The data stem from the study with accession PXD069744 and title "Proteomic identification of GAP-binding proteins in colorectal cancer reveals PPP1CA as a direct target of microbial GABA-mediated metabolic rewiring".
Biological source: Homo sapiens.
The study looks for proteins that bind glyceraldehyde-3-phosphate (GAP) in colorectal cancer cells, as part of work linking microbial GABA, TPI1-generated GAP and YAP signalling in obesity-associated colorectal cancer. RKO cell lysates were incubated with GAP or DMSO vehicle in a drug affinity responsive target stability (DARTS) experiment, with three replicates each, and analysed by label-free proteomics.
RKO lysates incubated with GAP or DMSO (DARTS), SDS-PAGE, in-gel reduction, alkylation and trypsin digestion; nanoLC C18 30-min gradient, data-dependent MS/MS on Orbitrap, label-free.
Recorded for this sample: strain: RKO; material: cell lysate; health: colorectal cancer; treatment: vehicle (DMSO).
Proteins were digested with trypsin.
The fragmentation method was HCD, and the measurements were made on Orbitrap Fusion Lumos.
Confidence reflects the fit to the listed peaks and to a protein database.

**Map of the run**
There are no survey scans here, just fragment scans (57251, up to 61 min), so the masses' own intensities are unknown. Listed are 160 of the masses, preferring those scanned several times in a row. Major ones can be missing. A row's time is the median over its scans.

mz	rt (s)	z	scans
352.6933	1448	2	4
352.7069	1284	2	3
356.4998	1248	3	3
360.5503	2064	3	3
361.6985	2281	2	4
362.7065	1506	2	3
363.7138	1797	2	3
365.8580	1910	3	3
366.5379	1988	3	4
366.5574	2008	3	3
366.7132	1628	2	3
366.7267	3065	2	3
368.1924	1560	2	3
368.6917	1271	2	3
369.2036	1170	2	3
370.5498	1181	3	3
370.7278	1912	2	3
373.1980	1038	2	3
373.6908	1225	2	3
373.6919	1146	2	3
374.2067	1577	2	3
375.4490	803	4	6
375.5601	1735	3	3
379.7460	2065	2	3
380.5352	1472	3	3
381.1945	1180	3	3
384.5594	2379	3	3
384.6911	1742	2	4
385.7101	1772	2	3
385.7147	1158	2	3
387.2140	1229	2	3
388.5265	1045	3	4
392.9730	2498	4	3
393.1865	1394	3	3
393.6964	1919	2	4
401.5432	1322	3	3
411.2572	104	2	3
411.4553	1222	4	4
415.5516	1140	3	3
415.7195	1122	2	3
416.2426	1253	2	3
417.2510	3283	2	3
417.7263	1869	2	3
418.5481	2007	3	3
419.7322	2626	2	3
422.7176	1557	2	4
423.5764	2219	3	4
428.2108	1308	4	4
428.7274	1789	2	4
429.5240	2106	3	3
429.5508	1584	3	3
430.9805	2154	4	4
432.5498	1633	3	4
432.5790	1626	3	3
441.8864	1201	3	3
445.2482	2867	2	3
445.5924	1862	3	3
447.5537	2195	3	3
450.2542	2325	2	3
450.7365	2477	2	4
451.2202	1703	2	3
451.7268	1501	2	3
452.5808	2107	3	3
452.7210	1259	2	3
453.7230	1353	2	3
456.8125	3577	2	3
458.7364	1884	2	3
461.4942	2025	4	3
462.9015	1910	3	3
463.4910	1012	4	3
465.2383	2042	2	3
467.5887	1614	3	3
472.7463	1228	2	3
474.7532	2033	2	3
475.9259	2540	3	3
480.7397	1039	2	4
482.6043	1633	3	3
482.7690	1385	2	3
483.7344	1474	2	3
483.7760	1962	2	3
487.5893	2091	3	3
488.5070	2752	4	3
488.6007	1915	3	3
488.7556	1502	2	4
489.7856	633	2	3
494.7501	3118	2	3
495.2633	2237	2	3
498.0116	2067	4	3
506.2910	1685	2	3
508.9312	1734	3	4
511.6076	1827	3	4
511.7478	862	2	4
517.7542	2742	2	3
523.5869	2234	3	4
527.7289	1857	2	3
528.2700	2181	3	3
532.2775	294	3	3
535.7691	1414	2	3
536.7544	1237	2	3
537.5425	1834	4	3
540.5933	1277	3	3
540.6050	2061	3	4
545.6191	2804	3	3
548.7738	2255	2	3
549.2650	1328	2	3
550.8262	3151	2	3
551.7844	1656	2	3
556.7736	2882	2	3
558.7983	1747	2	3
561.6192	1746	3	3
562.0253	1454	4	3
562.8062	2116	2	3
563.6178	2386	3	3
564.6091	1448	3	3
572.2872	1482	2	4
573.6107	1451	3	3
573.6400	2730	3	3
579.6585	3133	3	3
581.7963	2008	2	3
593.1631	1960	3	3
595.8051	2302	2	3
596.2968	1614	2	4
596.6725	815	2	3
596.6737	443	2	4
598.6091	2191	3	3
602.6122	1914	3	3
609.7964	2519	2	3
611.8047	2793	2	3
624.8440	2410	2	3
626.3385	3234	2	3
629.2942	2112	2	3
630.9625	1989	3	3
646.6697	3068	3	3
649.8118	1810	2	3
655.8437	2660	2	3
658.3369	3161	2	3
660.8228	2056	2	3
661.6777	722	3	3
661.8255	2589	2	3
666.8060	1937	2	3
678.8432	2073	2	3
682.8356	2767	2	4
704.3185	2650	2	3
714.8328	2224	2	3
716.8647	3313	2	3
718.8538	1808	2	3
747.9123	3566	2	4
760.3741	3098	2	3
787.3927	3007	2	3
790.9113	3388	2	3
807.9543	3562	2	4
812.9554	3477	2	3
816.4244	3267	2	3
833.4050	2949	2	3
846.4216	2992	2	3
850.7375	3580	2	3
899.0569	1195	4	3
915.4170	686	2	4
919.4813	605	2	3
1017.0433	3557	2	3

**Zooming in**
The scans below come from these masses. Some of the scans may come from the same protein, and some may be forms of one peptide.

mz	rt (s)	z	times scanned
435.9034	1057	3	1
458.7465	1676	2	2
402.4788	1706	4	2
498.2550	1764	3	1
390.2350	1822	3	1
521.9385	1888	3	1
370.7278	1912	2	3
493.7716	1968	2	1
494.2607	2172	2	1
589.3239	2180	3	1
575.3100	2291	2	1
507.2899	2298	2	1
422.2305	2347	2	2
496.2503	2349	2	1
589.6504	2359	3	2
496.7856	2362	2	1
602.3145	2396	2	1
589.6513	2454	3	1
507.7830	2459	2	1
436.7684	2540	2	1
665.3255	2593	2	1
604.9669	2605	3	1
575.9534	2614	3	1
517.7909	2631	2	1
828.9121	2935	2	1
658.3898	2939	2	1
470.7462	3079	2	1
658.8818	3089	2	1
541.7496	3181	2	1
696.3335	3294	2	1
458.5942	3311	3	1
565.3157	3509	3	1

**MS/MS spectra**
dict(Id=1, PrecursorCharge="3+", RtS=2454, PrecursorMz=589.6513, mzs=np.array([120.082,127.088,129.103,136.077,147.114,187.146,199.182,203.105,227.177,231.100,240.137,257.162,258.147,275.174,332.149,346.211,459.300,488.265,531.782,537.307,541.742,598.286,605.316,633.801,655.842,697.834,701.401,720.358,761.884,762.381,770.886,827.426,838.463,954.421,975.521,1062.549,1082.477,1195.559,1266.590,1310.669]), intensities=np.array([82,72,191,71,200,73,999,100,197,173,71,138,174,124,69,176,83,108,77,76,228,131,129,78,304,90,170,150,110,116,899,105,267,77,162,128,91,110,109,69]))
Peak assignments: 147.114 [y1 +K] | 275.174 [y2 +Q] | 346.211 [y3 +A] | 459.300 [y4 +L] | 701.401 [y6 +NQ] | 838.463 [y7 +H] | 975.521 [y8 +H] | 488.265 [y8 2+] | 1062.549 [y9 +S] | 531.782 [y9 2+] | 605.316 [y10 2+ +F] | 1310.669 [y11 +T] | 655.842 [y11 2+] | 720.358 [y12 2+ +Q[Deamidated]] | 770.886 [y13 2+ +T] | 827.426 [y14 2+ +I] | 227.177 [b2 +LI] | 129.103 [y1-H2O] | 257.162 [y2-H2O] | 258.147 [y2-NH3] | 761.884 [y13-H2O 2+] | 762.381 [y13-NH3 2+] | 199.182 [a2] | 203.105 [internal TQ[Deamidated]-CO] | 231.100 [internal TQ[Deamidated]] | 332.149 [internal TQ[Deamidated]T] | 120.082 [imm(F)]
Top candidate: LITQ[Deamidated]TFSHHNQLAQK
How sure: 0.99
Competing matches: none
Source protein: Nuclear migration protein nudC (NUDC, Q9Y266)

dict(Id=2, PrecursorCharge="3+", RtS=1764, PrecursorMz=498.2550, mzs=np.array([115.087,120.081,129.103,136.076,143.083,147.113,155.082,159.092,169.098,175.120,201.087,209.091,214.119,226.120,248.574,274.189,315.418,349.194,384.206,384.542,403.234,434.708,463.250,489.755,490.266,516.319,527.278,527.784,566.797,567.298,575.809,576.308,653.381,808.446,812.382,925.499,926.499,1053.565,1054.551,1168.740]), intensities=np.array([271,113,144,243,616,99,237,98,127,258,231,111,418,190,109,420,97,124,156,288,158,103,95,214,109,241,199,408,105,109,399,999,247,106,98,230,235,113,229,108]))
Peak assignments: 175.120 [y1 +R] | 274.189 [y2 +V] | 403.234 [y3 +E] | 516.319 [y4 +L] | 653.381 [y5 +H] | 925.499 [y8 +GSQ] | 463.250 [y8 2+] | 1053.565 [y10 +GA] | 527.278 [y10 2+] | 575.809 [y11 2+ +P] | 143.083 [b2 +AA] | 214.119 [b3 +A] | 489.755 [y9-H2O 2+] | 566.797 [y11-H2O 2+] | 567.298 [y11-NH3 2+] | 115.087 [a2] | 155.082 [internal PG] | 201.087 [internal AE] | 226.120 [internal PGA] | 926.499 [y8 isotope]
Top candidate: AAAEPGAGSQHLEVR
How sure: 0.90
Competing matches: none
Source protein: DNA replication licensing factor MCM6 (MCM6, Q14566)

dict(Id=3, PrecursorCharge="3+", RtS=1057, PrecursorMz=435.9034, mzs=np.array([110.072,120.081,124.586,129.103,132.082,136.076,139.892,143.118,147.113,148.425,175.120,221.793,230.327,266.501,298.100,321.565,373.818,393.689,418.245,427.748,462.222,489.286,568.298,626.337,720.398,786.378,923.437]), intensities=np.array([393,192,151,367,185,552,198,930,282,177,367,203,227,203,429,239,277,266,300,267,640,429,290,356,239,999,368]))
Peak assignments: 175.120 [y1 +R] | 418.245 [y4 +GVS] | 489.286 [y5 +A] | 626.337 [y6 +H] | 786.378 [y7 +C[Carbamidomethyl]] | 393.689 [y7 2+] | 923.437 [y8 +H] | 462.222 [y8 2+] | 568.298 [y10 2+ +LV] | 143.118 [a2] | 298.100 [internal HC[Carbamidomethyl]] | 110.072 [imm(H)]
Top candidate: AVLVHC[Carbamidomethyl]HAGVSR
How sure: 0.99
Competing matches: none
Source protein: Dual specificity protein phosphatase 12 (DUSP12, Q9UNI6)

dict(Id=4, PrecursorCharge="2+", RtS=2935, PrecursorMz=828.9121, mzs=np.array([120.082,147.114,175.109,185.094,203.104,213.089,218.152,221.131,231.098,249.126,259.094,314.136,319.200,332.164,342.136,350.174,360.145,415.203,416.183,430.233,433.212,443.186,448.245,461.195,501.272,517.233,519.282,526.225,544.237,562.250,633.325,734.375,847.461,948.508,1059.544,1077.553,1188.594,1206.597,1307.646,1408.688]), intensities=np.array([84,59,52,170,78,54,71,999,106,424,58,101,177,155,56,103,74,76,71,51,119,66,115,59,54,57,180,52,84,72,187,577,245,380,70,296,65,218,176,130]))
Peak assignments: 147.114 [y1 +K] | 218.152 [y2 +A] | 319.200 [y3 +T] | 448.245 [y4 +E] | 519.282 [y5 +A] | 633.325 [y6 +N] | 734.375 [y7 +T] | 847.461 [y8 +I] | 948.508 [y9 +T] | 1077.553 [y10 +E] | 1206.597 [y11 +Q[Deamidated]] | 1307.646 [y12 +T] | 1408.688 [y13 +T] | 249.126 [b2 +TF] | 350.174 [b3 +T] | 430.233 [y4-H2O] | 501.272 [y5-H2O] | 1059.544 [y10-H2O] | 1188.594 [y11-H2O] | 332.164 [b3-H2O] | 433.212 [b4-H2O] | 562.250 [b5-H2O] | 221.131 [a2] | 175.109 [internal TT-CO] | 185.094 [internal TT-H2O] | 203.104 [internal TT] | 213.089 [internal TQ[Deamidated]-H2O] | 231.098 [internal TQ[Deamidated]] | 259.094 [internal Q[Deamidated]E] | 342.136 [internal TQ[Deamidated]E-H2O] | 360.145 [internal TQ[Deamidated]E] | 416.183 [internal TNAE] | 461.195 [internal TTQ[Deamidated]E] | 120.082 [imm(F)]
Top candidate: TFTTQ[Deamidated]ETITNAETAK
How sure: 0.99
Competing matches: none
Source protein: Glucose-6-phosphate isomerase (GPI, P06744)

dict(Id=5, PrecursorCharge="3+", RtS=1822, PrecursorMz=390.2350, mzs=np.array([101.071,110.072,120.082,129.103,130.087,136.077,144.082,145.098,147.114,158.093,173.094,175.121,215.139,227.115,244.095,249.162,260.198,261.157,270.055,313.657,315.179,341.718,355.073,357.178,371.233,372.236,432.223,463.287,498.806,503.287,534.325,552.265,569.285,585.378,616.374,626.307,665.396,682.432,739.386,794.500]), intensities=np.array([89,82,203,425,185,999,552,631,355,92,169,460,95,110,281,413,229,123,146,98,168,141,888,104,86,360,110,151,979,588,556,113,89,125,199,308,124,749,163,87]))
Peak assignments: 175.121 [y1 +R] | 585.378 [y5] | 682.432 [y6 +P] | 341.718 [y6 2+] | 463.287 [y8 2+ +SR] | 498.806 [y9 2+ +A] | 534.325 [y10 2+ +A] | 173.094 [b2 +TA] | 158.093 [y1-NH3] | 145.098 [a2] | 315.179 [internal ASR]
Top candidate: TAASRPPVTLR
How sure: 0.99
Competing matches: none
Source protein: Poly(rC)-binding protein 1 (PCBP1, Q15365) (or a close relative)

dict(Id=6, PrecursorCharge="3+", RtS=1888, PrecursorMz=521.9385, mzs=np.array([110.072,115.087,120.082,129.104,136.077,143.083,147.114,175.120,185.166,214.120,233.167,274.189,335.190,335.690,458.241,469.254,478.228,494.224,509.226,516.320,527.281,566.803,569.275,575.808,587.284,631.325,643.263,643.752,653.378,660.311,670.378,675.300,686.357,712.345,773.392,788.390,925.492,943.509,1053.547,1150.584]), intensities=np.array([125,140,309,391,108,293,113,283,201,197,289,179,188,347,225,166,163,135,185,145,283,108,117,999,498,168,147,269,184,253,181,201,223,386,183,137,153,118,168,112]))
Compared with scan 2, this peptide measures about 71.05 Da heavier. The peaks in common include that scan's y1, y2, y4, y5, y8, y10, y10 2+ and y11 2+.
Peak assignments: 175.120 [y1 +R] | 274.189 [y2 +V] | 516.320 [y4 +LE] | 653.378 [y5 +H] | 925.492 [y8 +GSQ] | 1053.547 [y10 +GA] | 527.281 [y10 2+] | 575.808 [y11 2+ +P] | 143.083 [b2 +AA] | 214.120 [b3 +A] | 566.803 [y11-H2O 2+] | 631.325 [y12-H2O 2+] | 115.087 [a2] | 110.072 [imm(H)]
Top candidate: AAAAEPGAGSQHLEVR
How sure: 0.99
Competing matches: none
Source protein: DNA replication licensing factor MCM6 (MCM6, Q14566)

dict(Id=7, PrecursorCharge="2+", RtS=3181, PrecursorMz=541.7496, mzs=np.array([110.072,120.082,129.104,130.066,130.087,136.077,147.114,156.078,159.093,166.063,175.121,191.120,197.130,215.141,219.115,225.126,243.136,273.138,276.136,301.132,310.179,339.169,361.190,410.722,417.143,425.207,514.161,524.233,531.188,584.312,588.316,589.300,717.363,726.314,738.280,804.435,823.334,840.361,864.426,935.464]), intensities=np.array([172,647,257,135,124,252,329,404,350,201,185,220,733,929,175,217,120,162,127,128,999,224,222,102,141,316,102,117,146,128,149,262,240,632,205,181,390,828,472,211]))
Peak assignments: 147.114 [y1 +K] | 310.179 [y2 +Y] | 425.207 [y3 +D] | 726.314 [y5 +WD] | 840.361 [y6 +N] | 243.136 [b2 +EL] | 129.104 [y1-H2O] | 130.087 [y1-NH3] | 823.334 [y6-NH3] | 225.126 [b2-H2O] | 339.169 [b3-H2O] | 215.141 [a2] | 273.138 [internal NW-CO] | 301.132 [internal NW] | 417.143 [internal WDD] | 531.188 [internal NWDD] | 136.077 [imm(Y)] | 159.093 [imm(W)]
Top candidate: ELNWDDYK
How sure: 0.99
Competing matches: none
Source protein: Glycerol-3-phosphate dehydrogenase, mitochondrial (GPD2, P43304)

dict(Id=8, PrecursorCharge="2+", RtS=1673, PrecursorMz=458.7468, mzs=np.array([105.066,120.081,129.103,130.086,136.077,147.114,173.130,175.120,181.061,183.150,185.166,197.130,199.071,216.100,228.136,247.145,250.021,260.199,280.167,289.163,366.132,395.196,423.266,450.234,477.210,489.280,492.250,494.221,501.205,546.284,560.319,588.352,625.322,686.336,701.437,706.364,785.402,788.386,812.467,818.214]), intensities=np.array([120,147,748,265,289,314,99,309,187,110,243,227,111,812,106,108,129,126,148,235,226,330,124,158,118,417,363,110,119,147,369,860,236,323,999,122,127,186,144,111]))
Peak assignments: 147.114 [y1 +K] | 260.199 [y2 +I] | 423.266 [y3 +Y] | 625.322 [y5 +SD] | 788.386 [y6 +Y] | 129.103 [y1-H2O] | 130.086 [y1-NH3] | 450.234 [precursor-NH3 2+] | 136.077 [imm(Y)]
Top candidate: KYSDYIK
How sure: 0.99
Competing matches: none
Source protein: DNA (cytosine-5)-methyltransferase 1 (DNMT1, P26358)

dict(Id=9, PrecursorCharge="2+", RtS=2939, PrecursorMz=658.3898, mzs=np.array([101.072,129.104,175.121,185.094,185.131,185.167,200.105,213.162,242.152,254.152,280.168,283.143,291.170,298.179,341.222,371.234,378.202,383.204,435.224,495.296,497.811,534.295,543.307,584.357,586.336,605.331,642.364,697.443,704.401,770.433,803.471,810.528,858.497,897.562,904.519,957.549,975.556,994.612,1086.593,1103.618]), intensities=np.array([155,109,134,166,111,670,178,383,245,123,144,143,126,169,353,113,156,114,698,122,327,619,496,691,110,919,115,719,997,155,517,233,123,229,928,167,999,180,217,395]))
Peak assignments: 291.170 [y3 +GSK] | 378.202 [y4 +S] | 435.224 [y5 +G] | 534.295 [y6 +V] | 605.331 [y7 +A] | 704.401 [y8 +V] | 803.471 [y9 +V] | 904.519 [y10 +T] | 975.556 [y11 +A] | 1103.618 [y12 +Q] | 213.162 [b2 +VL] | 341.222 [b3 +Q] | 129.104 [y1-H2O] | 957.549 [y11-H2O] | 1086.593 [y12-NH3] | 543.307 [y12-H2O 2+] | 495.296 [b5-H2O] | 185.167 [a2] | 200.105 [internal QA] | 242.152 [internal LQ] | 371.234 [internal ATVV] | 101.072 [imm(Q)]
Top candidate: VLQATVVAVGSGSK
How sure: 0.99
Competing matches: none
Source protein: 10 kDa heat shock protein, mitochondrial (HSPE1, P61604)

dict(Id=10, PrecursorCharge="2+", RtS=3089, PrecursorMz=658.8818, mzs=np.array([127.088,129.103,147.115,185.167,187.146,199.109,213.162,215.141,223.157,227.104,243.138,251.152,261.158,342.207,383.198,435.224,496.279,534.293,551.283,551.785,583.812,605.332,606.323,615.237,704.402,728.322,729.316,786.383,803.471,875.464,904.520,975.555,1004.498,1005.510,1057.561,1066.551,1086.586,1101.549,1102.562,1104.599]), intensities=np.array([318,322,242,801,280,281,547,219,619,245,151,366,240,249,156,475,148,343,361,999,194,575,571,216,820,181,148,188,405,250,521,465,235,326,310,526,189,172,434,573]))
Relative to scan 9, the neutral mass is about 0.98 Da heavier. Recurring here: scan 9's b2, y5, y6, y7, y8, y9, y10 and y11. Shifted by that mass: that scan's b3 to 342.207, y12 to 1104.599.
Peak assignments: 147.115 [y1 +K] | 435.224 [y5] | 534.293 [y6 +V] | 605.332 [y7 +A] | 704.402 [y8 +V] | 803.471 [y9 +V] | 904.520 [y10 +T] | 975.555 [y11 +A] | 1104.599 [y12 +Q[Deamidated]] | 213.162 [b2 +VL] | 342.207 [b3 +Q[Deamidated]] | 129.103 [y1-H2O] | 1086.586 [y12-H2O] | 496.279 [b5-H2O] | 185.167 [a2] | 215.141 [internal LQ[Deamidated]-CO] | 243.138 [internal LQ[Deamidated]]
Top candidate: VLQ[Deamidated]ATVVAVGSGSK
How sure: 0.99
Competing matches: none
Source protein: 10 kDa heat shock protein, mitochondrial (HSPE1, P61604)

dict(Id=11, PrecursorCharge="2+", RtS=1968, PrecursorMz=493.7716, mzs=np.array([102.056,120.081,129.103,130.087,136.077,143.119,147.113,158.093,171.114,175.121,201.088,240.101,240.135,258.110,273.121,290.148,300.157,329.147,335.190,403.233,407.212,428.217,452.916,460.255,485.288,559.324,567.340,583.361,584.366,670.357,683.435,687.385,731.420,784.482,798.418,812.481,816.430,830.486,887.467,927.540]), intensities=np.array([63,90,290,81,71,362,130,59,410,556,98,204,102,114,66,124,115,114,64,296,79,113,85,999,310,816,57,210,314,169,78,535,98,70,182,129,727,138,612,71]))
Peak assignments: 175.121 [y1 +R] | 290.148 [y2 +D] | 403.233 [y3 +I] | 460.255 [y4 +G] | 559.324 [y5 +V] | 687.385 [y6 +Q] | 816.430 [y7 +E] | 887.467 [y8 +A] | 171.114 [b2 +VA] | 300.157 [b3 +E] | 428.217 [b4 +Q] | 158.093 [y1-NH3] | 273.121 [y2-NH3] | 670.357 [y6-NH3] | 335.190 [y6-H2O 2+] | 798.418 [y7-H2O] | 143.119 [a2] | 201.088 [internal AE] | 240.101 [internal EQ-H2O] | 258.110 [internal EQ] | 329.147 [internal AEQ] | 102.056 [imm(E)]
Top candidate: VAEQVGIDR
How sure: 0.99
Competing matches: none
Source protein: Phosphatidylinositol-binding clathrin assembly protein (PICALM, Q13492)

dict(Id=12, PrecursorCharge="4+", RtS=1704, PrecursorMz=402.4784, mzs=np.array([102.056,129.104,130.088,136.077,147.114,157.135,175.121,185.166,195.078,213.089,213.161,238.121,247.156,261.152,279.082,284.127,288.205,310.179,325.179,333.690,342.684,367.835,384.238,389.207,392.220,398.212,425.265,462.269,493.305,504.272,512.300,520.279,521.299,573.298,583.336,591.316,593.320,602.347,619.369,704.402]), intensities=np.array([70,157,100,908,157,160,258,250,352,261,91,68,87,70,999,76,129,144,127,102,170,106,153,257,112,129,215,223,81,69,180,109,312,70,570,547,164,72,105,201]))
Peak assignments: 175.121 [y1 +R] | 520.279 [y4 +HAH] | 310.179 [y5 2+ +V] | 398.212 [precursor-NH3 4+] | 136.077 [imm(Y)]
Top candidate: KPLVSVYSNVHAHR
How sure: 0.60
Competing matches: TTKPYPADIVVQFK (0.05); other (0.35)
The evidence is split between these peptides.
Source protein: Malonyl-CoA-acyl carrier protein transacylase, mitochondrial (MCAT, Q8IVS2), if the peptide is right

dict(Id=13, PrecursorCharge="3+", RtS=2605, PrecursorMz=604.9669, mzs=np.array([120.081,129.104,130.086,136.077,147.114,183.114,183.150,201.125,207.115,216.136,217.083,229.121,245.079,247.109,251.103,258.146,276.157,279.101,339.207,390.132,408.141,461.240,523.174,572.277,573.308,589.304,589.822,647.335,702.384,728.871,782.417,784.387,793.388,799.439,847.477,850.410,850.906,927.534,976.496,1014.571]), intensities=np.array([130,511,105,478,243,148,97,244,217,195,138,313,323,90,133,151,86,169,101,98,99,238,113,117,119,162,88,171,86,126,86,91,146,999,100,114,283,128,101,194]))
Peak assignments: 147.114 [y1 +K] | 276.157 [y2 +Q[Deamidated]] | 461.240 [y4 +GQ] | 589.304 [y5 +Q] | 702.384 [y6 +I] | 799.439 [y7 +P] | 927.534 [y8 +K] | 1014.571 [y9 +S] | 850.410 [y14 2+] | 229.121 [b2 +ID] | 129.104 [y1-H2O] | 130.086 [y1-NH3] | 258.146 [y2-H2O] | 572.277 [y5-NH3] | 782.417 [y7-NH3] | 784.387 [y13-NH3 2+] | 201.125 [a2] | 216.136 [internal SK] | 217.083 [internal DE-CO] | 245.079 [internal DE] | 251.103 [internal YS] | 279.101 [internal YD] | 339.207 [internal PIQ] | 390.132 [internal DEY-H2O] | 408.141 [internal DEY] | 523.174 [internal DEYD] | 136.077 [imm(Y)]
Top candidate: IDEYDYSKPIQGQQ[Deamidated]K
How sure: 0.95
Competing matches: IDEYDYSKPIQGQ[Deamidated]QK (0.05)
The peaks do not settle the modification site.
Source protein: Succinate dehydrogenase [ubiquinone] flavoprotein subunit, mitochondrial (SDHA, P31040)

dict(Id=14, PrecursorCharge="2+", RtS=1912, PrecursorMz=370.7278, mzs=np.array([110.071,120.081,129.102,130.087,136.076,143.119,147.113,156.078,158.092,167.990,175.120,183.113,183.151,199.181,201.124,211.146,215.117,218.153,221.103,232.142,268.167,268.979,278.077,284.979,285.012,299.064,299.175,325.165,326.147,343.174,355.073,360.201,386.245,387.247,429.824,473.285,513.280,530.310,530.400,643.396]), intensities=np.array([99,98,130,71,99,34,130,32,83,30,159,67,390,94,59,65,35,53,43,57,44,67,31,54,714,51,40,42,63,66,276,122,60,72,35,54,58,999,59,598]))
Peak assignments: 175.120 [y1 +R] | 232.142 [y2 +G] | 360.201 [y3 +Q] | 473.285 [y4 +I] | 530.310 [y5 +G] | 643.396 [y6 +L] | 211.146 [b2 +PL] | 268.167 [b3 +G] | 158.092 [y1-NH3] | 215.117 [y2-NH3] | 343.174 [y3-NH3] | 513.280 [y5-NH3] | 183.151 [a2] | 299.175 [internal GIQ]
Top candidate: PLGIQGR
How sure: 0.95
Competing matches: none
Source protein: Alpha-N-acetylgalactosaminidase (NAGA, P17050) (or a close relative)

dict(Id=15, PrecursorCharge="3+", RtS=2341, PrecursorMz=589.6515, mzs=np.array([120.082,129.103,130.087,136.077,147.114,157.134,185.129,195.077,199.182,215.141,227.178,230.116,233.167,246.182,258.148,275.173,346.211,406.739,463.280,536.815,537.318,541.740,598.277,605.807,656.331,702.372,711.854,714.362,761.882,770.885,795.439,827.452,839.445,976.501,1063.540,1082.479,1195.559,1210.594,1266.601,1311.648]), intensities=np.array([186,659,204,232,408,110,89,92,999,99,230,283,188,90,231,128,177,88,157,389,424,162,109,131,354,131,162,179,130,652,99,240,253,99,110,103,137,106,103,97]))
Peak assignments: 147.114 [y1 +K] | 275.173 [y2 +Q] | 346.211 [y3 +A] | 839.445 [y7] | 976.501 [y8 +H] | 1063.540 [y9 +S] | 1210.594 [y10 +F] | 605.807 [y10 2+] | 1311.648 [y11 +T] | 656.331 [y11 2+] | 770.885 [y13 2+ +TQ] | 227.178 [b2 +LI] | 129.103 [y1-H2O] | 130.087 [y1-NH3] | 258.148 [y2-NH3] | 711.854 [y12-NH3 2+] | 761.882 [y13-H2O 2+] | 199.182 [a2] | 157.134 [internal LA-CO] | 185.129 [internal LA] | 215.141 [internal IT] | 230.116 [internal TQ] | 120.082 [imm(F)]
Top candidate: LITQTFSHHN[Deamidated]QLAQK
How sure: 0.50
Competing matches: LITQTFSHHNQ[Deamidated]LAQK (0.50)
The peaks do not settle the modification site.
Source protein: Nuclear migration protein nudC (NUDC, Q9Y266)

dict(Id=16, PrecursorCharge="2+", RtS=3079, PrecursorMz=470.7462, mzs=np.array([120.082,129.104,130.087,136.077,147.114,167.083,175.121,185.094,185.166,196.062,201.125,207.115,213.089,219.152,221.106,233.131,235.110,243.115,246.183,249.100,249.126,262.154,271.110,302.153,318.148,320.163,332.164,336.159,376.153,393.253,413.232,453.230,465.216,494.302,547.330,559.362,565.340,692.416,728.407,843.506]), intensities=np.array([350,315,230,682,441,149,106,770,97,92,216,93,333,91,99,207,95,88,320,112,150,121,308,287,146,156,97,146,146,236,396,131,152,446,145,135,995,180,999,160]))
Peak assignments: 147.114 [y1 +K] | 246.183 [y2 +V] | 393.253 [y3 +F] | 494.302 [y4 +T] | 565.340 [y5 +A] | 728.407 [y6 +Y] | 413.232 [y7 2+ +P] | 213.089 [b2 +DP] | 376.153 [b3 +Y] | 129.104 [y1-H2O] | 130.087 [y1-NH3] | 547.330 [y5-H2O] | 185.094 [a2] | 207.115 [internal YA-CO] | 235.110 [internal YA] | 249.126 [internal TF] | 302.153 [internal ATF-H2O] | 318.148 [internal YAT-H2O] | 320.163 [internal ATF] | 332.164 [internal PYA] | 336.159 [internal YAT] | 120.082 [imm(F)] | 136.077 [imm(Y)]
Top candidate: DPYATFVK
How sure: 0.99
Competing matches: none
Source protein: Cofilin-1 (CFL1, P23528)

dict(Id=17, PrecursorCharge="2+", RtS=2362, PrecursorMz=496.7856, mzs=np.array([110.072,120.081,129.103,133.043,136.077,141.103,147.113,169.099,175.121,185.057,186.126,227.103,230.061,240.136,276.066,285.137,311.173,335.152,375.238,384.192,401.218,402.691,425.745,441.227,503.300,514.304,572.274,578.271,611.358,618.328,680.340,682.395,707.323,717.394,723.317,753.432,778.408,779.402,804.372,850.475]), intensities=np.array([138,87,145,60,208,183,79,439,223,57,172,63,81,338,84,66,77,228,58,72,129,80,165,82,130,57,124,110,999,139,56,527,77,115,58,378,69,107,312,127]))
Peak assignments: 175.121 [y1 +R] | 401.218 [y3 +PE] | 514.304 [y4 +L] | 611.358 [y5 +P] | 682.395 [y6 +A] | 753.432 [y7 +A] | 425.745 [y8 2+ +P] | 240.136 [b3 +AAP] | 311.173 [b4 +A] | 384.192 [y3-NH3] | 141.103 [internal AP-CO] | 169.099 [internal AP] | 227.103 [internal PE]
Top candidate: AAPAAPLPER
How sure: 0.99
Competing matches: none
Source protein: Equilibrative nucleoside transporter 1 (SLC29A1, Q99808)

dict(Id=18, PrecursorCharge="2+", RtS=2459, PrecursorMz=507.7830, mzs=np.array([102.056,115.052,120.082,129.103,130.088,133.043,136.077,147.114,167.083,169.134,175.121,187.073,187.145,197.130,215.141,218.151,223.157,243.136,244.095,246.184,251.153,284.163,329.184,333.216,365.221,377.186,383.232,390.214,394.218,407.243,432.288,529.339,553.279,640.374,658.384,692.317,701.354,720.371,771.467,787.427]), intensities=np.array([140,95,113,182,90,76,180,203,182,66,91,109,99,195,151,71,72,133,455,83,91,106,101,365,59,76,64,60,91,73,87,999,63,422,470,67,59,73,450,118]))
Peak assignments: 147.114 [y1 +K] | 246.184 [y2 +V] | 333.216 [y3 +S] | 432.288 [y4 +V] | 529.339 [y5 +P] | 658.384 [y6 +Q[Deamidated]] | 771.467 [y7 +I] | 115.052 [b2 +GG] | 244.095 [b3 +E] | 129.103 [y1-H2O] | 130.088 [y1-NH3] | 640.374 [y6-H2O] | 169.134 [internal PV-CO] | 187.073 [internal GE] | 197.130 [internal PV] | 215.141 [internal EI-CO] | 243.136 [internal EI] | 284.163 [internal PVS] | 383.232 [internal PVSV] | 102.056 [imm(E)]
Top candidate: GGEIQ[Deamidated]PVSVK
How sure: 0.99
Competing matches: none
Source protein: 10 kDa heat shock protein, mitochondrial (HSPE1, P61604)

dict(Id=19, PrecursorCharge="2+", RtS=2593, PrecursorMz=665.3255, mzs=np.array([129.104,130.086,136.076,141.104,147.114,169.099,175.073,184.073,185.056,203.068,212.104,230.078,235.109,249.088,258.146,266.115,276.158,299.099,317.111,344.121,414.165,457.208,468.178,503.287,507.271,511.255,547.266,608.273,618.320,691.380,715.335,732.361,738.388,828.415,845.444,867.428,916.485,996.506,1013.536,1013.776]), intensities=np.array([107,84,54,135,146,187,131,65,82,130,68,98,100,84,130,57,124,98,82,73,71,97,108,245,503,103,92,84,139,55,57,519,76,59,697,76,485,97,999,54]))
Peak assignments: 147.114 [y1 +K] | 276.158 [y2 +E] | 503.287 [y4 +NL] | 618.320 [y5 +D] | 732.361 [y6 +N] | 845.444 [y7 +L] | 916.485 [y8 +A] | 1013.536 [y9 +P] | 507.271 [y9 2+] | 203.068 [b2 +N[Deamidated]S] | 317.111 [b3 +N] | 414.165 [b4 +P] | 129.104 [y1-H2O] | 130.086 [y1-NH3] | 258.146 [y2-H2O] | 715.335 [y6-NH3] | 828.415 [y7-NH3] | 996.506 [y9-NH3] | 185.056 [b2-H2O] | 299.099 [b3-H2O] | 468.178 [b5-NH3] | 175.073 [a2] | 141.104 [internal PA-CO] | 169.099 [internal PA] | 212.104 [internal NP] | 230.078 [internal ND] | 344.121 [internal NDN] | 457.208 [internal LNDN] | 511.255 [internal PALND]
Top candidate: N[Deamidated]SNPALNDNLEK
How sure: 0.95
Competing matches: none
Source protein: Chloride intracellular channel protein 1 (CLIC1, O00299)

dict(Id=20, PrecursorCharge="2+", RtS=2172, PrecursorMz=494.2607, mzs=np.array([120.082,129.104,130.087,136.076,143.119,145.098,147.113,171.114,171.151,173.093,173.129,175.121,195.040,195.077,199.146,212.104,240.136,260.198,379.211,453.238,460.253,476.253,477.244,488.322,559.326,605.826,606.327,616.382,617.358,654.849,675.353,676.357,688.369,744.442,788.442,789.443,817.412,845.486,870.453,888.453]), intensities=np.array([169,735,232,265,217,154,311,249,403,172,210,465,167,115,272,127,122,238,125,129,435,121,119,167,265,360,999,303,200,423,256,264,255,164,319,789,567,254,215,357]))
Relative to scan 11, this peptide measures about 0.98 Da heavier. The peaks in common include that scan's b2, y1, y4 and y5. Shifted by that mass: that scan's y6 to 688.369, y7 to 817.412, y8 to 888.453.
Peak assignments: 175.121 [y1 +R] | 460.253 [y4 +GID] | 559.326 [y5 +V] | 688.369 [y6 +Q[Deamidated]] | 817.412 [y7 +E] | 888.453 [y8 +A] | 171.114 [b2 +VA] | 143.119 [a2]
Top candidate: VAEQ[Deamidated]VGIDR
How sure: 0.99
Competing matches: none
Source protein: Phosphatidylinositol-binding clathrin assembly protein (PICALM, Q13492)

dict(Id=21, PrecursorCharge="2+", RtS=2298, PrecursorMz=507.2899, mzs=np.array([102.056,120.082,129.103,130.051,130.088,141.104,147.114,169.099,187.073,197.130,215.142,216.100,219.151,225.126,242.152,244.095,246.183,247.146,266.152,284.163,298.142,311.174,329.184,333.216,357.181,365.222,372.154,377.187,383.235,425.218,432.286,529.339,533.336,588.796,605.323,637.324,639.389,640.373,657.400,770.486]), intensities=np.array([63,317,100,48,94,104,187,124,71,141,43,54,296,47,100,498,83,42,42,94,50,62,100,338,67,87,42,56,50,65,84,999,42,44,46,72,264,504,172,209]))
Relative to scan 18, the neutral mass is about 0.99 Da lighter. Recurring here: scan 18's b3, y1, y2, y3, y4 and y5. Moved by the same mass: scan 18's y6 to 657.400, y7 to 770.486.
Peak assignments: 147.114 [y1 +K] | 246.183 [y2 +V] | 333.216 [y3 +S] | 432.286 [y4 +V] | 529.339 [y5 +P] | 657.400 [y6 +Q] | 770.486 [y7 +I] | 244.095 [b3 +GGE] | 357.181 [b4 +I] | 129.103 [y1-H2O] | 130.088 [y1-NH3] | 639.389 [y6-H2O] | 640.373 [y6-NH3] | 216.100 [a3] | 329.184 [a4] | 187.073 [internal GE] | 197.130 [internal PV] | 242.152 [internal IQ] | 266.152 [internal PVS-H2O] | 284.163 [internal PVS] | 383.235 [internal PVSV] | 102.056 [imm(E)]
Top candidate: GGEIQPVSVK
How sure: 0.99
Competing matches: none
Source protein: 10 kDa heat shock protein, mitochondrial (HSPE1, P61604)

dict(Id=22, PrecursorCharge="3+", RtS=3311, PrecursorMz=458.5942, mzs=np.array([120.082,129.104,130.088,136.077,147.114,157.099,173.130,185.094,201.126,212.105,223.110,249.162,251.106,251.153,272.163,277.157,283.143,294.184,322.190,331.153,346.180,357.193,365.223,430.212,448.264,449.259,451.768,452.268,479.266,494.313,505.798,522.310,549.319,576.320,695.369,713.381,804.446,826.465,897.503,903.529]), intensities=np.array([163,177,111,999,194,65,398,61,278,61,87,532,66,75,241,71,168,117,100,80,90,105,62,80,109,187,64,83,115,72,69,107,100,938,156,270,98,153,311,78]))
Peak assignments: 147.114 [y1 +K] | 294.184 [y2 +F] | 365.223 [y3 +A] | 479.266 [y4 +N] | 576.320 [y5 +P] | 713.381 [y6 +H] | 357.193 [y6 2+] | 826.465 [y7 +L] | 897.503 [y8 +A] | 449.259 [y8 2+] | 505.798 [y9 2+ +L] | 549.319 [y10 2+ +S] | 277.157 [b2 +LY] | 448.264 [b8 2+] | 129.104 [y1-H2O] | 130.088 [y1-NH3] | 346.180 [b3-H2O] | 249.162 [a2] | 173.130 [internal SL-CO] | 201.126 [internal SL] | 212.105 [internal PN] | 223.110 [internal YS-CO] | 251.106 [internal YS] | 251.153 [internal LH] | 272.163 [internal SLA] | 283.143 [internal PNA] | 322.190 [internal ALH] | 430.212 [internal PNAF] | 120.082 [imm(F)] | 136.077 [imm(Y)]
Top candidate: LYSLALHPNAFK
How sure: 0.99
Competing matches: none
Source protein: DNA-dependent protein kinase catalytic subunit (PRKDC, P78527)

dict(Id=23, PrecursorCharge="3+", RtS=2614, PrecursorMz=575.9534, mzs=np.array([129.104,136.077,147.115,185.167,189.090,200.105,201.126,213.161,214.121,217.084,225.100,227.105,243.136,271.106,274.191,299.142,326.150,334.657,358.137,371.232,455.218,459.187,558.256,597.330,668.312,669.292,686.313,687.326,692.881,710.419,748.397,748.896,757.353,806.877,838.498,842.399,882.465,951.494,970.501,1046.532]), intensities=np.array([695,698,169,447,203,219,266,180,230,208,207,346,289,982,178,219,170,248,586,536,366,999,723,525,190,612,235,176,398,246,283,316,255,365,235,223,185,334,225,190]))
Peak assignments: 271.106 [y2 +HD] | 358.137 [y3 +S] | 459.187 [y4 +T] | 558.256 [y5 +V] | 686.313 [y6 +Q] | 757.353 [y7 +A] | 371.232 [b3 +KIE] | 597.330 [b5 +PE] | 710.419 [b6 +L] | 882.465 [b8 +DG] | 668.312 [y6-H2O] | 669.292 [y6-NH3] | 334.657 [y6-H2O 2+] | 951.494 [b9-H2O] | 189.090 [internal TS] | 200.105 [internal AQ] | 201.126 [internal VT] | 225.100 [internal SH] | 227.105 [internal EP] | 243.136 [internal IE] | 326.150 [internal TSH] | 455.218 [internal PELD]
Top candidate: KIEPELDGSAQVTSHD
How sure: 0.99
Competing matches: none
Source protein: Glucose-6-phosphate isomerase (GPI, P06744)

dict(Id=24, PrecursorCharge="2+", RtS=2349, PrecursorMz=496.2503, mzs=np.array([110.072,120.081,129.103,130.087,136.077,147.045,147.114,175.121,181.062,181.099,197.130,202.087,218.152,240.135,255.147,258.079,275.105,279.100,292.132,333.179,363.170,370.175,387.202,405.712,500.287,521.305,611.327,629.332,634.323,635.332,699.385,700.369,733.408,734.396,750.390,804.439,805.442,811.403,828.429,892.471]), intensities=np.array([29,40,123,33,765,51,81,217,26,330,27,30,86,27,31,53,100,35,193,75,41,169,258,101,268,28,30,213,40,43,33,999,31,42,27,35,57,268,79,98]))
Peak assignments: 175.121 [y1 +R] | 387.202 [y3 +PD] | 500.287 [y4 +I] | 629.332 [y5 +E] | 700.369 [y6 +A] | 828.429 [y7 +Q] | 292.132 [b2 +YQ] | 363.170 [b3 +A] | 370.175 [y3-NH3] | 811.403 [y7-NH3] | 405.712 [y7-H2O 2+] | 275.105 [b2-NH3] | 136.077 [imm(Y)]
Top candidate: YQAEIPDR
How sure: 0.99
Competing matches: none
Source protein: Metastasis-associated protein MTA2 (MTA2, O94776)

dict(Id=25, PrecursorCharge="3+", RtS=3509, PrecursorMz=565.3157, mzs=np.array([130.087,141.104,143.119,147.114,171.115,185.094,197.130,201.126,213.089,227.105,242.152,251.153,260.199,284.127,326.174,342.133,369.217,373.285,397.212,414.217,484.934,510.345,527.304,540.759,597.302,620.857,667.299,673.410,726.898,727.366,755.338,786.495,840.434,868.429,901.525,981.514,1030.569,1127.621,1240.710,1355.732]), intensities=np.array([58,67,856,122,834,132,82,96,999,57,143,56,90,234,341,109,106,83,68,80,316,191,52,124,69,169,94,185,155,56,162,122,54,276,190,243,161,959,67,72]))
Peak assignments: 147.114 [y1 +K] | 260.199 [y2 +I] | 373.285 [y3 +L] | 510.345 [y4 +H] | 673.410 [y5 +Y] | 786.495 [y6 +L] | 901.525 [y7 +D] | 1030.569 [y8 +E] | 1127.621 [y9 +P] | 1240.710 [y10 +L] | 620.857 [y10 2+] | 1355.732 [y11 +D] | 726.898 [y12 2+ +P] | 484.934 [y12 3+] | 171.115 [b2 +GL] | 242.152 [b3 +A] | 130.087 [y1-NH3] | 143.119 [a2] | 185.094 [internal PD-CO] | 213.089 [internal PD] | 227.105 [internal PE] | 251.153 [internal HL] | 284.127 [internal APD] | 326.174 [internal PDL] | 342.133 [internal PED] | 397.212 [internal LAPD] | 414.217 [internal LYH] | 527.304 [internal LYHL] | 667.299 [internal PDLPED]
Top candidate: GLAPDLPEDLYHLIK
How sure: 0.99
Competing matches: none
Source protein: Small ribosomal subunit protein uS15 (RPS13, P62277)

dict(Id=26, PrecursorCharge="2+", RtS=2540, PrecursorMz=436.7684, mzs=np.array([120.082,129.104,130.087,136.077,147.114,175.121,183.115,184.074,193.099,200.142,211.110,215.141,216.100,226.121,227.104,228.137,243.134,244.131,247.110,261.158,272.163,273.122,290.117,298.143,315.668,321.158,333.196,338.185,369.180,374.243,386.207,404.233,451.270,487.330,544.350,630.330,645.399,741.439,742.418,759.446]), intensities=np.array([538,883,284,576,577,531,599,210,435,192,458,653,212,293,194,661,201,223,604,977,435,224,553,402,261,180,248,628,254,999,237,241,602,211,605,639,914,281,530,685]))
Peak assignments: 147.114 [y1 +K] | 261.158 [y2 +N] | 374.243 [y3 +L] | 487.330 [y4 +I] | 544.350 [y5 +G] | 645.399 [y6 +T] | 759.446 [y7 +N] | 228.137 [b2 +LN] | 386.207 [b4 +TG] | 129.104 [y1-H2O] | 130.087 [y1-NH3] | 244.131 [y2-NH3] | 741.439 [y7-H2O] | 742.418 [y7-NH3] | 211.110 [b2-NH3] | 369.180 [b4-NH3] | 200.142 [a2] | 216.100 [internal NT] | 272.163 [internal TGI] | 273.122 [internal NTG]
Top candidate: LNTGILNK
How sure: 0.99
Competing matches: none
Source protein: DNA topoisomerase 1 (TOP1, P11387)

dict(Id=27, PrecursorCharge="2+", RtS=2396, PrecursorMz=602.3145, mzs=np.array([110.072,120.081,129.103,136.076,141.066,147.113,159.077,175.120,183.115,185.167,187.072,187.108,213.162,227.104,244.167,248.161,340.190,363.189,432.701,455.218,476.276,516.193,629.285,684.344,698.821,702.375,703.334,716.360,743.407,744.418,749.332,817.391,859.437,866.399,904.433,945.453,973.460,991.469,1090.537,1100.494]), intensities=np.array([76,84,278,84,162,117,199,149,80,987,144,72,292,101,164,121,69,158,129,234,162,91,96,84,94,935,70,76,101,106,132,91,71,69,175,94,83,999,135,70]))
Peak assignments: 147.113 [y1 +K] | 248.161 [y2 +T] | 363.189 [y3 +N[Deamidated]] | 476.276 [y4 +I] | 702.375 [y6 +PE] | 817.391 [y7 +D] | 904.433 [y8 +S] | 991.469 [y9 +S] | 1090.537 [y10 +V] | 213.162 [b2 +LV] | 129.103 [y1-H2O] | 973.460 [y9-H2O] | 185.167 [a2] | 187.108 [internal VS] | 227.104 [internal PE] | 340.190 [internal PEI] | 455.218 [internal DPEI]
Top candidate: LVSSDPEIN[Deamidated]TK
How sure: 0.99
Competing matches: none
Source protein: Nuclear migration protein nudC (NUDC, Q9Y266)

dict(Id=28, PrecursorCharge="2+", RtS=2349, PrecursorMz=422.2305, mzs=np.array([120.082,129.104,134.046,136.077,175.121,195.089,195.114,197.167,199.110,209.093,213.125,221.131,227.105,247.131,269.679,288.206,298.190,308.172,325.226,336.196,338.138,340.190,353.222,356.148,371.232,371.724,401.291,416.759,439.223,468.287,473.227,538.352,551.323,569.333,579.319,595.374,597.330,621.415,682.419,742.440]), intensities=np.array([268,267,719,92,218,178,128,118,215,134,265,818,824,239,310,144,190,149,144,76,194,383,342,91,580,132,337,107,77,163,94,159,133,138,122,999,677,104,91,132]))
Peak assignments: 134.046 [y1 +D] | 247.131 [y2 +L] | 473.227 [y4 +PE] | 371.232 [b3 +KIE] | 468.287 [b4 +P] | 597.330 [b5 +E] | 353.222 [b3-H2O] | 579.319 [b5-H2O] | 569.333 [a5] | 338.138 [internal EPE-H2O] | 340.190 [internal IEP] | 356.148 [internal EPE]
Top candidate: KIEPELD
How sure: 0.90
Competing matches: none
Source protein: Glucose-6-phosphate isomerase (GPI, P06744)

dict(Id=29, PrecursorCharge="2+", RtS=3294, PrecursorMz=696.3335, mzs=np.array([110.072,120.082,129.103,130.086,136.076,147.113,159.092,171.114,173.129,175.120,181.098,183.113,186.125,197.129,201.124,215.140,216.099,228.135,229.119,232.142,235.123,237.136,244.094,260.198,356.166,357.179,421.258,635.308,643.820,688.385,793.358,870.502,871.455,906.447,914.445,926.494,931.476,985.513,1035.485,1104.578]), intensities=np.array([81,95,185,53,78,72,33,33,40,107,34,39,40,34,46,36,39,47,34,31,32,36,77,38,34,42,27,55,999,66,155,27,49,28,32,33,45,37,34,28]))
Peak assignments: 175.120 [y1 +R] | 232.142 [y2 +G] | 793.358 [y7] | 906.447 [y8 +I] | 1035.485 [y9 +E] | 244.094 [b2 +NE] | 357.179 [b3 +L] | 216.099 [a2] | 136.076 [imm(Y)]
Top candidate: NELEIPGQ[Deamidated]YDGR
How sure: 0.90
Competing matches: none
Source protein: DNA-dependent protein kinase catalytic subunit (PRKDC, P78527)

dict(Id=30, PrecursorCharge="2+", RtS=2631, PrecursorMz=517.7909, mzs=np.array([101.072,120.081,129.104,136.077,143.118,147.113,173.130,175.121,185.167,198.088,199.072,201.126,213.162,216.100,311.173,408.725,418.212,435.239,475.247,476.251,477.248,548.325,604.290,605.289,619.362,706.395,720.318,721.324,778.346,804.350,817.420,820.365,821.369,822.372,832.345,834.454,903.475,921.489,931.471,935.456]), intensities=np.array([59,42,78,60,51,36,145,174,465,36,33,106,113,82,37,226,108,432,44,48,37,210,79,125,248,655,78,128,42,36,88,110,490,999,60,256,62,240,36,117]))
Peak assignments: 175.121 [y1 +R] | 435.239 [y3 +PY] | 548.325 [y4 +L] | 619.362 [y5 +A] | 706.395 [y6 +S] | 834.454 [y7 +Q] | 921.489 [y8 +S] | 201.126 [b2 +LS] | 418.212 [y3-NH3] | 817.420 [y7-NH3] | 408.725 [y7-H2O 2+] | 903.475 [y8-H2O] | 311.173 [b3-H2O] | 173.130 [a2] | 198.088 [internal SQ-H2O] | 216.100 [internal SQ] | 101.072 [imm(Q)] | 136.077 [imm(Y)]
Top candidate: LSQSALPYR
How sure: 0.99
Competing matches: none
Source protein: Small ribosomal subunit protein uS15 (RPS13, P62277)

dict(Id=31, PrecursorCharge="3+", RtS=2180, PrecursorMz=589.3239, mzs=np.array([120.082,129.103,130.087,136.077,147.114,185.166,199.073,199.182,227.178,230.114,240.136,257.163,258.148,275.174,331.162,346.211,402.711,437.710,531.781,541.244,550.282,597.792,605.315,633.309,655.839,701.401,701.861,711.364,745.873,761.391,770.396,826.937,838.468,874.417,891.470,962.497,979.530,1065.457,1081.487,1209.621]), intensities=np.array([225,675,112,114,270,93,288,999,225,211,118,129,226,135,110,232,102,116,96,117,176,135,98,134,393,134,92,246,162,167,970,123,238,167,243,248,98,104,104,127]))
Compared with scan 1, this peptide measures about 0.98 Da lighter. Recurring here: that scan's y1, y2, y3, y6, y7, y9 2+, y10 2+ and y11 2+. Moved by the same mass, divided by the ion's charge: that scan's y13 2+ to 770.396, y14 2+ to 826.937.
Peak assignments: 147.114 [y1 +K] | 275.174 [y2 +Q] | 346.211 [y3 +A] | 701.401 [y6 +NQL] | 838.468 [y7 +H] | 531.781 [y9 2+ +SH] | 1209.621 [y10 +F] | 605.315 [y10 2+] | 655.839 [y11 2+ +T] | 770.396 [y13 2+ +TQ] | 826.937 [y14 2+ +I] | 227.178 [b2 +LI] | 129.103 [y1-H2O] | 130.087 [y1-NH3] | 257.163 [y2-H2O] | 258.148 [y2-NH3] | 761.391 [y13-H2O 2+] | 199.182 [a2] | 230.114 [internal TQ] | 331.162 [internal TQT] | 120.082 [imm(F)]
Top candidate: LITQTFSHHNQLAQK
How sure: 0.99
Competing matches: none
Source protein: Nuclear migration protein nudC (NUDC, Q9Y266)

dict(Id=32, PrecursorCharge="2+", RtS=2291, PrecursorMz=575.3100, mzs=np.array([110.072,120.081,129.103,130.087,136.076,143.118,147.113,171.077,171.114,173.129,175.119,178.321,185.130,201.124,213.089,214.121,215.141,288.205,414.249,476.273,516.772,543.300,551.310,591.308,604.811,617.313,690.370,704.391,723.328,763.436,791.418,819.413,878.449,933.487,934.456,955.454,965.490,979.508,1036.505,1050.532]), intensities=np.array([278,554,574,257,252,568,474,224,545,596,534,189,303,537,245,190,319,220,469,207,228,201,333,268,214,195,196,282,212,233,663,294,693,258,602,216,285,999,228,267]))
Peak assignments: 147.113 [y1 +K] | 476.273 [y4 +Q[Deamidated]TV] | 704.391 [y6 +LD] | 791.418 [y7 +S] | 878.449 [y8 +S] | 979.508 [y9 +T] | 1050.532 [y10 +A] | 171.114 [b2 +VA] | 129.103 [y1-H2O] | 130.087 [y1-NH3] | 516.772 [y10-H2O 2+] | 143.118 [a2]
Top candidate: VATSSLDQ[Deamidated]TVK
How sure: 0.95
Competing matches: none
Source protein: WD repeat-containing protein 18 (WDR18, Q9BV38)

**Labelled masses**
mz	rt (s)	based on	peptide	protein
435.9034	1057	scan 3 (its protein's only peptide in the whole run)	AVLVHC[Carbamidomethyl]HAGVSR	DUSP12 (rests on one peptide)
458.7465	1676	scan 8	KYSDYIK	DNMT1
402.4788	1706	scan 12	KPLVSVYSNVHAHR (uncertain)	MCAT, if the peptide is right
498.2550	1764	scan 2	AAAEPGAGSQHLEVR	MCM6
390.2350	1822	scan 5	TAASRPPVTLR	PCBP1 (or a close relative)
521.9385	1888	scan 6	AAAAEPGAGSQHLEVR	MCM6
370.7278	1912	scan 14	PLGIQGR	NAGA (or a close relative)
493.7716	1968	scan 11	VAEQVGIDR	PICALM
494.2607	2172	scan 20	VAEQ[Deamidated]VGIDR	PICALM
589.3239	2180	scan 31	LITQTFSHHNQLAQK	NUDC
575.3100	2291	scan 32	VATSSLDQ[Deamidated]TVK	WDR18
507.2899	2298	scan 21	GGEIQPVSVK	HSPE1
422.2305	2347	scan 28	KIEPELD	GPI
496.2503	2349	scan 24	YQAEIPDR	MTA2
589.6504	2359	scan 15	LITQTFSHHN[Deamidated]QLAQK (site uncertain)	NUDC
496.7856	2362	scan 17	AAPAAPLPER	SLC29A1
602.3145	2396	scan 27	LVSSDPEIN[Deamidated]TK	NUDC
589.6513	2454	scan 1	LITQ[Deamidated]TFSHHNQLAQK	NUDC
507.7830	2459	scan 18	GGEIQ[Deamidated]PVSVK	HSPE1
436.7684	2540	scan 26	LNTGILNK	TOP1
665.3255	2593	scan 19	N[Deamidated]SNPALNDNLEK	CLIC1
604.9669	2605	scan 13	IDEYDYSKPIQGQQ[Deamidated]K (site uncertain)	SDHA
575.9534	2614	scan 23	KIEPELDGSAQVTSHD	GPI
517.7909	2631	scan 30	LSQSALPYR	RPS13
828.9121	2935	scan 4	TFTTQ[Deamidated]ETITNAETAK	GPI
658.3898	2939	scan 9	VLQATVVAVGSGSK	HSPE1
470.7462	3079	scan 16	DPYATFVK	CFL1
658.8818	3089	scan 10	VLQ[Deamidated]ATVVAVGSGSK	HSPE1
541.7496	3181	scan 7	ELNWDDYK	GPD2
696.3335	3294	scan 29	NELEIPGQ[Deamidated]YDGR	PRKDC
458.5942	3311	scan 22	LYSLALHPNAFK	PRKDC
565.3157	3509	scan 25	GLAPDLPEDLYHLIK	RPS13

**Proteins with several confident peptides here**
- Scans 1, 15, 27 and 31: 2 peptides of Nuclear migration protein nudC (NUDC, Q9Y266). These scans cover residues 54-68 and 257-267 of its 331 residues.
- Scans 2 and 6: 2 peptides of DNA replication licensing factor MCM6 (MCM6, Q14566). These scans cover residues 4-19 of its 821 residues.
- Scans 4, 23 and 28: 3 peptides of Glucose-6-phosphate isomerase (GPI, P06744). These scans cover residues 212-226 and 524-539 of its 558 residues.
- Scans 9, 10, 18 and 21: 2 peptides of 10 kDa heat shock protein, mitochondrial (HSPE1, P61604). These scans cover residues 41-54 and 57-66 of its 102 residues.
- Scans 22 and 29: 2 peptides of DNA-dependent protein kinase catalytic subunit (PRKDC, P78527). These scans cover residues 1063-1074 and 3697-3708 of its 4128 residues.
- Scans 25 and 30: 2 peptides of Small ribosomal subunit protein uS15 (RPS13, P62277). These scans cover residues 11-19 and 79-93 of its 151 residues.